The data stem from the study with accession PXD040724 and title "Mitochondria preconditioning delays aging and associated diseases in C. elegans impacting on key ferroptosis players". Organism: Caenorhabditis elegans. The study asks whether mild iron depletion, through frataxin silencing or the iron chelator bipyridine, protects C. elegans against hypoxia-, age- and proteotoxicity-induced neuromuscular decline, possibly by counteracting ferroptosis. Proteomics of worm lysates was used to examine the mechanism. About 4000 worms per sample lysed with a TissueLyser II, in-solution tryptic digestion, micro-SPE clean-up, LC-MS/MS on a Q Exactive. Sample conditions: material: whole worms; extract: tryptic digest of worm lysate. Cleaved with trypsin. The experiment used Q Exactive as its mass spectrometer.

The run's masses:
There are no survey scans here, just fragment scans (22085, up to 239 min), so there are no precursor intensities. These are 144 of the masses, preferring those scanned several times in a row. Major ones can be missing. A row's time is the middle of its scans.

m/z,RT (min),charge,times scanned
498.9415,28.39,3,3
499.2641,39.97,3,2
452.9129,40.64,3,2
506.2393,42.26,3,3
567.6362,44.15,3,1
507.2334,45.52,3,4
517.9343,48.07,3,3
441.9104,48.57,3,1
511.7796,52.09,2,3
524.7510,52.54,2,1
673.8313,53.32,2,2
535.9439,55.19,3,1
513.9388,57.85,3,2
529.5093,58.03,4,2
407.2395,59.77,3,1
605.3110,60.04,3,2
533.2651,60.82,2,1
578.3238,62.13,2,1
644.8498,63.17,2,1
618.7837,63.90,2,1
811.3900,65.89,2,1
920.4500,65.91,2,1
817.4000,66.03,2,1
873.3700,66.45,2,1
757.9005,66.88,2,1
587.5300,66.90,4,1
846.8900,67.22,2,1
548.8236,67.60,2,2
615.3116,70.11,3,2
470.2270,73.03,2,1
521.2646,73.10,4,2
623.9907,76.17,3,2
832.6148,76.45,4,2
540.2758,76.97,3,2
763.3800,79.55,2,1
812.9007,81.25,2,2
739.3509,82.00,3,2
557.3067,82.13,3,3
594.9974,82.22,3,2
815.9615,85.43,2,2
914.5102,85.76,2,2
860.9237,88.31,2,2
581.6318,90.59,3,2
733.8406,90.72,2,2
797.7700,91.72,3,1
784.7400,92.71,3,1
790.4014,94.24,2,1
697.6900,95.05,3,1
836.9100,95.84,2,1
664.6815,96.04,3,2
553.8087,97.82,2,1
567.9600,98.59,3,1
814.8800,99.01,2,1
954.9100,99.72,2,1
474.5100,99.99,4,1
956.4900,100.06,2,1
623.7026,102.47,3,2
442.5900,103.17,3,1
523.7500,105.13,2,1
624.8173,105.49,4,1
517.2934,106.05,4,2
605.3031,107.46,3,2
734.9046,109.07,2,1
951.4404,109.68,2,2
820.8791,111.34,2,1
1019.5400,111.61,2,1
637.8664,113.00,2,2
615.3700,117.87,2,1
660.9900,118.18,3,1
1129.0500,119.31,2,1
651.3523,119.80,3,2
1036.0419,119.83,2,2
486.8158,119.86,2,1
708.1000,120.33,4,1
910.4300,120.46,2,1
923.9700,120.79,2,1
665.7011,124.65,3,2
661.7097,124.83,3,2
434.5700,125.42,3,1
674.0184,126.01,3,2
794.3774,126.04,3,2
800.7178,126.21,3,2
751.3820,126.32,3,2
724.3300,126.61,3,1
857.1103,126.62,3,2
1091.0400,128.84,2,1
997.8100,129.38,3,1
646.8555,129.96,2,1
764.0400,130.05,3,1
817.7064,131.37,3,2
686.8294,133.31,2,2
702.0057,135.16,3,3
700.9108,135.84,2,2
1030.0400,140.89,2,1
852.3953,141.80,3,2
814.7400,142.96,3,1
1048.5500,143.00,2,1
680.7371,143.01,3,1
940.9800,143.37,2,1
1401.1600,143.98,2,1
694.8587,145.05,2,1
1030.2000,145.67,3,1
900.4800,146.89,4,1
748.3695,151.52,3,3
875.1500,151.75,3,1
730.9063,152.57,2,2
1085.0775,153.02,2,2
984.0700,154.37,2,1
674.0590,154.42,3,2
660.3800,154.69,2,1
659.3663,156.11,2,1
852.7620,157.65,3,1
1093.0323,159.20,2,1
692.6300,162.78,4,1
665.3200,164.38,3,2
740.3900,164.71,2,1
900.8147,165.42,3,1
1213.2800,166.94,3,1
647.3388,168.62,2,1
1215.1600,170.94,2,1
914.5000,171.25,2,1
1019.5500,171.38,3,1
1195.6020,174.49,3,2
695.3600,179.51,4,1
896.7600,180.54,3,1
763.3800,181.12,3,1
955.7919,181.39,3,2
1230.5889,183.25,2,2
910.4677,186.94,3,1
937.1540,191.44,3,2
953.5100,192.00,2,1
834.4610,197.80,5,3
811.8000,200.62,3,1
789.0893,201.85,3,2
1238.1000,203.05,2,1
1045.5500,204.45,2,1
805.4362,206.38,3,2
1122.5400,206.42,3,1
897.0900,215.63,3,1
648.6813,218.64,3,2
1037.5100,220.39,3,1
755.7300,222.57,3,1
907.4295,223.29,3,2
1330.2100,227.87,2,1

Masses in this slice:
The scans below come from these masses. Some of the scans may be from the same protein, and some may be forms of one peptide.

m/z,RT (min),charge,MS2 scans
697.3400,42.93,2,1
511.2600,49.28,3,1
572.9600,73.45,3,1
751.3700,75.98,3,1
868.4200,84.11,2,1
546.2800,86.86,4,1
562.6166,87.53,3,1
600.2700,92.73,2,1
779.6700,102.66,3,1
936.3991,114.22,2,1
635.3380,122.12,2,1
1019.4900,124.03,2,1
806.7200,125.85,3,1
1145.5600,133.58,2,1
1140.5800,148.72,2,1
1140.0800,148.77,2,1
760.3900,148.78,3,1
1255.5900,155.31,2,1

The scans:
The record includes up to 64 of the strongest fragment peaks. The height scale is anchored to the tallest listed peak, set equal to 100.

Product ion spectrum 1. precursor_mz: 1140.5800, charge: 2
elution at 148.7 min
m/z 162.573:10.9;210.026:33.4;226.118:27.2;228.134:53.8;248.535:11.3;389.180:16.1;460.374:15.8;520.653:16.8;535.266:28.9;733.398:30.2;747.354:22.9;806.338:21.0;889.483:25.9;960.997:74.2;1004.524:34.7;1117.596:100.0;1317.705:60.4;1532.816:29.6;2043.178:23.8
Putative IDs: {"INMPQYSQTVLDGVVVSC[Carbamidomethyl]LR with an M+1 precursor": "good, 90%"}
Protein: Golgi apparatus protein 1 homolog (F14E5.2, Q19459)
Fragment assignments:
1117.596,y10
960.997,y17++
1317.705,y12
228.134,b2
1004.524,y9
733.398,y6
1532.816,y14
535.266,y4
226.118,PQ internal
889.483,y8
747.354,b6
389.180,PQY internal

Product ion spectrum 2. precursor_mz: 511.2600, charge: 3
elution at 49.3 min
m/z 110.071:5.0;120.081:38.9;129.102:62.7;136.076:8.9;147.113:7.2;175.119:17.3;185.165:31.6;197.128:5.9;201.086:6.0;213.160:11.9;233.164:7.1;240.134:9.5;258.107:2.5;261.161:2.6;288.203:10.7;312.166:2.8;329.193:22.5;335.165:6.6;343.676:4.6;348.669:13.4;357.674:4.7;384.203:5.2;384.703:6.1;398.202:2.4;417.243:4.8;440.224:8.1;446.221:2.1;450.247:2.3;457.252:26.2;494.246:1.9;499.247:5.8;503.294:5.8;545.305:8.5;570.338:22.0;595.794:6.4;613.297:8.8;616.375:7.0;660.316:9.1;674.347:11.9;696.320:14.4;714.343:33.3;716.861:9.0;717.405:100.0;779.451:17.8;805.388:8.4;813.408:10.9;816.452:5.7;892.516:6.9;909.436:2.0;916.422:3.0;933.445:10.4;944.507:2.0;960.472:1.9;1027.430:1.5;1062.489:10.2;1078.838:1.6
Putative IDs: {"VLEKEQMEQELR": "good, 90%"}
Protein: Troponin T (tnt-2, Q7Z072)
Fragment assignments:
185.165,a2
175.119,y1
674.347,y5
213.160,b2
288.203,y2
933.445,y7
1062.489,y8
660.316,y10++
716.861,y11++
545.305,y4
805.388,y6
595.794,y9++
417.243,y3
916.422,y7-NH3
494.246,b8++

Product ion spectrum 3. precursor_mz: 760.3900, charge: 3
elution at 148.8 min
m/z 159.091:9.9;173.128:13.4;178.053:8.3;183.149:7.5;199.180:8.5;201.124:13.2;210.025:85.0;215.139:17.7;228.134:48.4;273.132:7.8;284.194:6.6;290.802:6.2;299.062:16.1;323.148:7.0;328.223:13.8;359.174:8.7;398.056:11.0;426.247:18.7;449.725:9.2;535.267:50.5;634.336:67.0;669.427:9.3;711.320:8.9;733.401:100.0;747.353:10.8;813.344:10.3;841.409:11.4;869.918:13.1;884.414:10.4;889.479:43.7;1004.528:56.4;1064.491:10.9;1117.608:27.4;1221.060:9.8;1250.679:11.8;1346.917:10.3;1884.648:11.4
Putative IDs: {"INMPQYSQTVLDGVVVSC[Carbamidomethyl]LR": "good, 90%"}
Protein: Golgi apparatus protein 1 homolog (F14E5.2, Q19459)
Fragment assignments:
733.401,y6
634.336,y5
1004.528,y9
535.267,y4
228.134,b2
1117.608,y10
173.128,TV-CO internal
201.124,TV internal
747.353,b6
359.174,b3

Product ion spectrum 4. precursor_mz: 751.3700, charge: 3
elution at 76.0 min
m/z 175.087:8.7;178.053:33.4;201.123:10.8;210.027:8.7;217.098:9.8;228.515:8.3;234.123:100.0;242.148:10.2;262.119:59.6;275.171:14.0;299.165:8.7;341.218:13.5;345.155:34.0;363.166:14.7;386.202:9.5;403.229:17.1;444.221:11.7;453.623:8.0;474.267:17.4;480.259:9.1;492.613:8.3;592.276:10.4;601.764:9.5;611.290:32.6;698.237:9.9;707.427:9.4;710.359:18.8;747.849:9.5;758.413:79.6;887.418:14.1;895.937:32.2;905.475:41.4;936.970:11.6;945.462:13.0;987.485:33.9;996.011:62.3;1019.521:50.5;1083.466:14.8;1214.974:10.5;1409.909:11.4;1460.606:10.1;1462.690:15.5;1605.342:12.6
Putative IDs: {"NFTVSNKGDQAANFGNLAQGAK": "good, 90%"}
Protein: Troponin T (tnt-2, Q7Z072)
Fragment assignments:
234.123,a2
758.413,y8
996.011,y20++
262.119,b2
1019.521,y10
905.475,y9
345.155,b3-H2O
987.485,y20-NH3++
895.937,y18++
474.267,y5
403.229,y4
363.166,b3
887.418,y18-NH3++
275.171,y3
945.462,y19++
444.221,b4-H2O
936.970,y19-NH3++
201.123,y2-NH3
747.849,b14++
386.202,y4-NH3

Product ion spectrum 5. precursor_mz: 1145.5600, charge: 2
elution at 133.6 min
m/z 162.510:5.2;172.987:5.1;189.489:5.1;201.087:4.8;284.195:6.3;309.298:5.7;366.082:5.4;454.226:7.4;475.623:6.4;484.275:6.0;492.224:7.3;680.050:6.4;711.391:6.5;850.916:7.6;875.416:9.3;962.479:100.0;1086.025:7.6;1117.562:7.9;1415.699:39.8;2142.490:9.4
Putative IDs: {"AIVEAEFDPQLDPPLYNAC[Carbamidomethyl]K": "good, 90%"}
Protein: Golgi apparatus protein 1 homolog (F14E5.2, Q19459)
Fragment assignments:
962.479,y8
1415.699,y12
875.416,b8
454.226,DPQL internal
492.224,y4
284.195,b3
484.275,b5
201.087,EA internal

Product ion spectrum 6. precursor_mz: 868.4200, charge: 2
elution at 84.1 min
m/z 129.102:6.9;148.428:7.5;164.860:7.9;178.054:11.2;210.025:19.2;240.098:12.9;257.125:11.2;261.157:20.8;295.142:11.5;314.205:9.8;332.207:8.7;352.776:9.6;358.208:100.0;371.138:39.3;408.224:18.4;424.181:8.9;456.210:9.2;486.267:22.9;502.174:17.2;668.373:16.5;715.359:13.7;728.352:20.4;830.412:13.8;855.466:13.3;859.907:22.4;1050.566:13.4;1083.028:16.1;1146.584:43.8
Putative IDs: {"QQMMAGSFAGAAVGAPGGK": "good, 90%"}
Protein: Troponin T (tnt-2, Q7Z072)
Fragment assignments:
358.208,y4
1146.584,y14
371.138,b3-NH3
486.267,y6
859.907,parent-NH3++
261.157,y3
502.174,b4-NH3
855.466,y11
240.098,b2-NH3
257.125,b2
129.102,y1-H2O

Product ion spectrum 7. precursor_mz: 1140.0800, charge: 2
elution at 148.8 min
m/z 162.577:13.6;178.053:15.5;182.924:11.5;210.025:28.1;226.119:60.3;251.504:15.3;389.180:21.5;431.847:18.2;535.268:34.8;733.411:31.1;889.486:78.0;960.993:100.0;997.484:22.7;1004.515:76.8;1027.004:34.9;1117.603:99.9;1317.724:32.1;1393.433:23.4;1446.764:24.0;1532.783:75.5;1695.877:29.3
The same neutral mass as scan 3, at another charge and at about the same time. The peaks in common include scan 3's y4, y6, y9 and y10.
Putative IDs: {"INMPQYSQTVLDGVVVSC[Carbamidomethyl]LR": "good, 90%"}
Protein: Golgi apparatus protein 1 homolog (F14E5.2, Q19459)
Fragment assignments:
960.993,y17++
1117.603,y10
889.486,y8
1004.515,y9
1532.783,y14
226.119,PQ internal
535.268,y4
1317.724,y12
733.411,y6
1695.877,y15
389.180,PQY internal

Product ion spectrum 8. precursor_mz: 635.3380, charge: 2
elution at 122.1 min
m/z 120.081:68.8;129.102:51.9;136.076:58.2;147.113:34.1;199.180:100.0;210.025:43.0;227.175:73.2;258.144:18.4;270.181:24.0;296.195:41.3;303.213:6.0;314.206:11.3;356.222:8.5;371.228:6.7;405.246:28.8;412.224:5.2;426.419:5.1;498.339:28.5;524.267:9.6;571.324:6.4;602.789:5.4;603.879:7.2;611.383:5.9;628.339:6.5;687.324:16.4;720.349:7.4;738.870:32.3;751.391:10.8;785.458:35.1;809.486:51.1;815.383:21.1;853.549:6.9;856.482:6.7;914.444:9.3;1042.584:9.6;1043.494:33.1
Putative IDs: {"LLEVQYFMAR": "firm, 99%"}
Protein: Golgi apparatus protein 1 homolog (F14E5.2, Q19459)
Fragment assignments:
199.180,a2
227.175,b2
120.081,imm. F
136.076,imm. Y
1043.494,y8
815.383,y6
687.324,y5
524.267,y4
914.444,y7
356.222,b3

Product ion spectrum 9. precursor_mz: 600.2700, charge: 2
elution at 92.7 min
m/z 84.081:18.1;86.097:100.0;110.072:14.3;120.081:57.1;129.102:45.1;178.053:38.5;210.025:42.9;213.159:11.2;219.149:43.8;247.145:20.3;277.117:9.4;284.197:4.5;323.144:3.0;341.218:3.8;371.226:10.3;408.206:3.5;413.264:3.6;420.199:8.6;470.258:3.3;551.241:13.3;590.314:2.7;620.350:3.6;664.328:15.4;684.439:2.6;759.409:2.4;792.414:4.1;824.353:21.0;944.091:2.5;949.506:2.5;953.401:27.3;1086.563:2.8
Putative IDs: {"VFEC[Carbamidomethyl]LMMNR": "firm, 99%"}
Protein: Golgi apparatus protein 1 homolog (F14E5.2, Q19459)
Fragment assignments:
86.097,imm. L/I
120.081,imm. F
219.149,a2
953.401,y7
824.353,y6
247.145,b2
664.328,y5
551.241,y4
277.117,FE internal
420.199,y3

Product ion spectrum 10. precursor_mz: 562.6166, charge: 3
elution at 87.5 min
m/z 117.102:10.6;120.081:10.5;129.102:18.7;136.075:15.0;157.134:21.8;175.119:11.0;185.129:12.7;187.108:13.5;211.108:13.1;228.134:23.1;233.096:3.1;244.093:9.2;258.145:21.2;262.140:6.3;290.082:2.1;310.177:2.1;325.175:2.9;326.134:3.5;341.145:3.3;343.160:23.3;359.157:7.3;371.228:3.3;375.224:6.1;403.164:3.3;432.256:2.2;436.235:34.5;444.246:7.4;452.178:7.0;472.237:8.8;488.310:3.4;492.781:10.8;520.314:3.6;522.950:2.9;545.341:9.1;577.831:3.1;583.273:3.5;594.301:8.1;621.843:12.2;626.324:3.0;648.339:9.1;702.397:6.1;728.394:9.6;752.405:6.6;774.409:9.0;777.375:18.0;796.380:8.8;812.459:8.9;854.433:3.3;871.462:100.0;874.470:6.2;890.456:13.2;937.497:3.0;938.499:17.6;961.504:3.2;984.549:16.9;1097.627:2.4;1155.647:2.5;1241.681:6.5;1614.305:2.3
Putative IDs: {"VAHTQGMALEC[Carbamidomethyl]ILDK": "good, 90%"}
Protein: Golgi apparatus protein 1 homolog (F14E5.2, Q19459)
Fragment assignments:
129.102,y1-H2O
777.375,y6
890.456,y7
648.339,y5
796.380,b8
594.301,b6
262.140,y2
375.224,y3
488.310,y4
961.504,y8

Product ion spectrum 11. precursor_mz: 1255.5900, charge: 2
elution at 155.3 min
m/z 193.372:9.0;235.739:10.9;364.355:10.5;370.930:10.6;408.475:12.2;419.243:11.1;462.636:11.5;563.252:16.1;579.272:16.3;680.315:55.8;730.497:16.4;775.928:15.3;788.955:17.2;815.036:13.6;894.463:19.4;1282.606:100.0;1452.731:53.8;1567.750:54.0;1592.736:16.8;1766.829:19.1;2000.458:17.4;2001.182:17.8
Putative IDs: {"SLIDGPC[Carbamidomethyl]AQDAVSETATLTC[Carbamidomethyl]LMR with an M+1 precursor": "good, 90%"}
Protein: Golgi apparatus protein 1 homolog (F14E5.2, Q19459)
Fragment assignments:
1282.606,y11
680.315,y5
1567.750,y14
1452.731,y13
894.463,y7
1766.829,y16
579.272,y4
419.243,y3

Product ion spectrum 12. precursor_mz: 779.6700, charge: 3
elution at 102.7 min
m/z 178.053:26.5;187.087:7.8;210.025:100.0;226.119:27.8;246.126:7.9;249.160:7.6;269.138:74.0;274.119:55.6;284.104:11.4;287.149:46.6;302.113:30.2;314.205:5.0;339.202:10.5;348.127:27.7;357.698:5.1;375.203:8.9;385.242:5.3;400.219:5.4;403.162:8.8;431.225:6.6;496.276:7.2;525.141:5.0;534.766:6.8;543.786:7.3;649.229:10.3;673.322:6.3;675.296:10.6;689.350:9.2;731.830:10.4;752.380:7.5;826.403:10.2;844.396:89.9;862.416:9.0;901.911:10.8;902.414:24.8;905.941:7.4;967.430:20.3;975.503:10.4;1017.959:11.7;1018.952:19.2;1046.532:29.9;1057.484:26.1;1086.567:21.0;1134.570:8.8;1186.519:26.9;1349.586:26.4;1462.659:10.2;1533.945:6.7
Putative IDs: {"DWTMDPQLYEAC[Carbamidomethyl]HQEAVSR with an M+1 precursor": "firm, 99%"}
Protein: Golgi apparatus protein 1 homolog (F14E5.2, Q19459)
Fragment assignments:
844.396,y14++
274.119,a2
302.113,b2
226.119,PQ internal
1186.519,y10
1349.586,y11
1057.484,y9
902.414,y15++ iso1
967.430,y16++
1017.959,y17++
284.104,b2-H2O
901.911,y15++
675.296,y11++
339.202,PQL internal
731.830,y12++
649.229,b5
826.403,y7
1462.659,y12
689.350,y6
403.162,b3

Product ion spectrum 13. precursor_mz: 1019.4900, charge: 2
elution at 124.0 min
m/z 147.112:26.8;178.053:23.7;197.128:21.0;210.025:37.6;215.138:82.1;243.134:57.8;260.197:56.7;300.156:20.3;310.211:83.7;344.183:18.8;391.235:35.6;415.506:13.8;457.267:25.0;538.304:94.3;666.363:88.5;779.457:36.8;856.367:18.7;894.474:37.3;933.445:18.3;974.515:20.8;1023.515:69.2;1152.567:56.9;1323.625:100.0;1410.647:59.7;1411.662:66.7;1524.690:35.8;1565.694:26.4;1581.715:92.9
Putative IDs: {"LTLEGNSGNEEDIQFMIK": "firm, 99%"}
Protein: Prion-like (glutamine/asparagine-rich) domain bearing protein pqn-59 (pqn-59, O61708)
Fragment assignments:
1323.625,y11
538.304,y4
1581.715,y14
666.363,y5
310.211,b3-H2O
215.138,b2
1023.515,y8
1411.662,y12 iso1
1410.647,y12
243.134,LE internal
1152.567,y9
260.197,y2
894.474,y7
779.457,y6
1524.690,y13
391.235,y3
147.112,y1
457.267,b4
197.128,b2-H2O
300.156,LEG internal
344.183,TLE internal

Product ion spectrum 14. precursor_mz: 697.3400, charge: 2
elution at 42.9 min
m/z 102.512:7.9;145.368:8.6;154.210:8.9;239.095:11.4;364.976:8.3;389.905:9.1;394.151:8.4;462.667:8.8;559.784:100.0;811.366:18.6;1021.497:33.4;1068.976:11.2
Putative IDs: {"STSPPLSYGQSNR": "good, 90%"}
Protein: Prion-like (glutamine/asparagine-rich) domain bearing protein pqn-59 (pqn-59, O61708)
Fragment assignments:
559.784,y10++
1021.497,y9
811.366,y7

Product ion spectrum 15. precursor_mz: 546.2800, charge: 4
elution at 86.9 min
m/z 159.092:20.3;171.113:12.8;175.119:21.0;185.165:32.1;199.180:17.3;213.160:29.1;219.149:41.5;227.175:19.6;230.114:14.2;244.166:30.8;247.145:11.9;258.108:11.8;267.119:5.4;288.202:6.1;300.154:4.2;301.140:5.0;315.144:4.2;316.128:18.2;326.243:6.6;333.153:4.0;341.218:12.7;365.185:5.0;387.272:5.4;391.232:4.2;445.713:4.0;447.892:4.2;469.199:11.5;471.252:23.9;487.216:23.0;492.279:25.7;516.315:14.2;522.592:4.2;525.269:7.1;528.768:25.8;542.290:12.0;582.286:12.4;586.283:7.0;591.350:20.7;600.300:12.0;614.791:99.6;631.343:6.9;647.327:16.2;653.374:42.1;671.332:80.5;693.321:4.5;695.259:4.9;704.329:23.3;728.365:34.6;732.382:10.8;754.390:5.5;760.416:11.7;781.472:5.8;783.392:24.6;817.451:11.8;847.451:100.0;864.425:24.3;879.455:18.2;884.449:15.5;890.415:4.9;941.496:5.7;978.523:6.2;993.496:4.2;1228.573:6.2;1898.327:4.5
Putative IDs: {"TQADALQILGDDC[Carbamidomethyl]KHEVLR": "firm, 99%"}
Protein: Golgi apparatus protein 1 homolog (F14E5.2, Q19459)
Fragment assignments:
614.791,y10++
671.332,y11++
653.374,y5
728.365,b7
185.165,VL-CO internal
213.160,VL internal
528.768,y8++
783.392,y13-NH3++
471.252,y7++
487.216,b5
175.119,y1
227.175,IL internal
199.180,IL-CO internal
230.114,b2
516.315,y4
171.113,LG internal
582.286,b6-H2O
600.300,b6
258.108,ADA internal
469.199,b5-H2O
586.283,y9++
1228.573,y10
288.202,y2
781.472,y6
941.496,y7
387.272,y3
391.232,y6++
300.154,DAL internal
447.892,y11+++

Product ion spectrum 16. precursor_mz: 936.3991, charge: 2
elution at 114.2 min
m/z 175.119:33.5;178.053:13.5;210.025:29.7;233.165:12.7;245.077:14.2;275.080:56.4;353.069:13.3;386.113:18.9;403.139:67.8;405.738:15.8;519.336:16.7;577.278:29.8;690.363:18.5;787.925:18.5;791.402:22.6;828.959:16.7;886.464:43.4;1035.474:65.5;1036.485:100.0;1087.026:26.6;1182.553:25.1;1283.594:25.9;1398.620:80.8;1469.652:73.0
Putative IDs: {"C[Carbamidomethyl]NQADTFEDTIEC[Carbamidomethyl]LR": "firm, 99%"}
Protein: Golgi apparatus protein 1 homolog (F14E5.2, Q19459)
Fragment assignments:
1398.620,y11
1469.652,y12
403.139,b3
1035.474,y8
275.080,b2
175.119,y1
577.278,y4
1283.594,y10
1182.553,y9
791.402,y6
386.113,b3-NH3
690.363,y5
245.077,ED internal

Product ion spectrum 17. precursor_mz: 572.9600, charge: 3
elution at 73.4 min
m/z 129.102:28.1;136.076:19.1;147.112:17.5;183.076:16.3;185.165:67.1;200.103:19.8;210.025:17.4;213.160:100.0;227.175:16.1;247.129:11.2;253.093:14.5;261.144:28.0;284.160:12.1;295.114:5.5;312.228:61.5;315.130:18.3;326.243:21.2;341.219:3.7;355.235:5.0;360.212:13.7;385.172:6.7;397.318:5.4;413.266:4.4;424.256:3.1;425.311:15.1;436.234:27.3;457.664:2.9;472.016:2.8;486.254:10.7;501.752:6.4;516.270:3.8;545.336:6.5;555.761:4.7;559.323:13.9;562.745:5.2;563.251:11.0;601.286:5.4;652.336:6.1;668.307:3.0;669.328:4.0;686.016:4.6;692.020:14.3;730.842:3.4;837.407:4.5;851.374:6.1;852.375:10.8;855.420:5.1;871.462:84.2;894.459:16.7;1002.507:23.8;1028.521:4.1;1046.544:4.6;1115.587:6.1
Putative IDs: {"AQDVSTLMPNDLKER": "firm, 99%"}
Protein: Troponin T (tnt-2, Q7Z072)
Fragment assignments:
871.462,y7
436.234,y7++
1002.507,y8
200.103,b2
315.130,b3
183.076,b2-NH3
486.254,DLKE internal
545.336,y4
501.752,y8++
652.336,y11++
1115.587,y9

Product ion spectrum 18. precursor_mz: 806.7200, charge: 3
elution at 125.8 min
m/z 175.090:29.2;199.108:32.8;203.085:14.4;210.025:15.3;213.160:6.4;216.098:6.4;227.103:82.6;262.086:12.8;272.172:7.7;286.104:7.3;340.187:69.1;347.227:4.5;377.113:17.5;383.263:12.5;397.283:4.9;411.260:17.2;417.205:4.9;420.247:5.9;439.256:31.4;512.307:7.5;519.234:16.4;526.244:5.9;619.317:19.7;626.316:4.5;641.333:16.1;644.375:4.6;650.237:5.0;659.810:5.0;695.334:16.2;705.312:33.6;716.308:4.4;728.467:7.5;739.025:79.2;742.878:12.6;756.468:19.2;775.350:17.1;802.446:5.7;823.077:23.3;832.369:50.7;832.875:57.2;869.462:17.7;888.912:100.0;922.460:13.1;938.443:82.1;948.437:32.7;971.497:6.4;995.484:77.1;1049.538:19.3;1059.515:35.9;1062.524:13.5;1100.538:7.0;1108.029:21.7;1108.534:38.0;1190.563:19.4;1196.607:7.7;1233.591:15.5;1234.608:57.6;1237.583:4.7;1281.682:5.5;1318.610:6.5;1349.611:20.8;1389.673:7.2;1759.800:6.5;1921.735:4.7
Putative IDs: {"MAPELVLNC[Carbamidomethyl]AQEIDKWC[Carbamidomethyl]SPR with an M+1 precursor": "firm, 99%"}
Protein: Golgi apparatus protein 1 homolog (F14E5.2, Q19459)
Fragment assignments:
888.912,y14++
938.443,y15++
739.025,y18+++
340.187,PEL internal
832.875,y13++ iso1
832.369,y13++
1108.534,y18++ iso1
1059.515,y17++
705.312,y5
948.437,y7
439.256,PELV internal
175.090,a2
1108.029,y18++
1190.563,y9
775.350,y12++
519.234,y4
695.334,y11++
641.333,b6
203.085,b2
272.172,y2
1389.673,y11
1318.610,y10
1759.800,y14-NH3
659.810,y10++
417.205,y6++

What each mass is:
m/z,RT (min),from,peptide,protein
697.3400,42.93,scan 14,STSPPLSYGQSNR,pqn-59
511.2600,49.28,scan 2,VLEKEQMEQELR,tnt-2
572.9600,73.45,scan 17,AQDVSTLMPNDLKER,tnt-2
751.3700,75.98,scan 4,NFTVSNKGDQAANFGNLAQGAK,tnt-2
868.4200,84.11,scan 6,QQMMAGSFAGAAVGAPGGK,tnt-2
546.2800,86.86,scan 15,TQADALQILGDDC[Carbamidomethyl]KHEVLR,F14E5.2
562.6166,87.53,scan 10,VAHTQGMALEC[Carbamidomethyl]ILDK,F14E5.2
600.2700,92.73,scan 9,VFEC[Carbamidomethyl]LMMNR,F14E5.2
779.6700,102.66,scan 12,DWTMDPQLYEAC[Carbamidomethyl]HQEAVSR with an M+1 precursor,F14E5.2
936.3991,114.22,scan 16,C[Carbamidomethyl]NQADTFEDTIEC[Carbamidomethyl]LR,F14E5.2
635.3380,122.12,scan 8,LLEVQYFMAR,F14E5.2
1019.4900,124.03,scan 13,LTLEGNSGNEEDIQFMIK,pqn-59
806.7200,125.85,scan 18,MAPELVLNC[Carbamidomethyl]AQEIDKWC[Carbamidomethyl]SPR with an M+1 precursor,F14E5.2
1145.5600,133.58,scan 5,AIVEAEFDPQLDPPLYNAC[Carbamidomethyl]K,F14E5.2
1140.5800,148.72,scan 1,INMPQYSQTVLDGVVVSC[Carbamidomethyl]LR with an M+1 precursor,F14E5.2
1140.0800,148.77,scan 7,INMPQYSQTVLDGVVVSC[Carbamidomethyl]LR,F14E5.2
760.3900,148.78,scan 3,INMPQYSQTVLDGVVVSC[Carbamidomethyl]LR,F14E5.2
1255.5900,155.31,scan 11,SLIDGPC[Carbamidomethyl]AQDAVSETATLTC[Carbamidomethyl]LMR with an M+1 precursor,F14E5.2

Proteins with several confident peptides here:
- Scans 1, 3, 5, 7, 8, 9, 10, 11, 12, 15, 16 and 18: 10 peptides of Golgi apparatus protein 1 homolog (F14E5.2, Q19459). These scans cover residues 188-202, 209-227, 264-272, 371-390, 449-471, 486-514, 790-804, 912-931 and 957-976 of its 1149 residues.
- Scans 2, 4, 6 and 17: 4 peptides of Troponin T (tnt-2, Q7Z072). These scans cover residues 99-110, 167-207 and 230-244 of its 428 residues.
- Scans 13 and 14: 2 peptides of Prion-like (glutamine/asparagine-rich) domain bearing protein pqn-59 (pqn-59, O61708). These scans cover residues 19-36 and 433-445 of its 712 residues.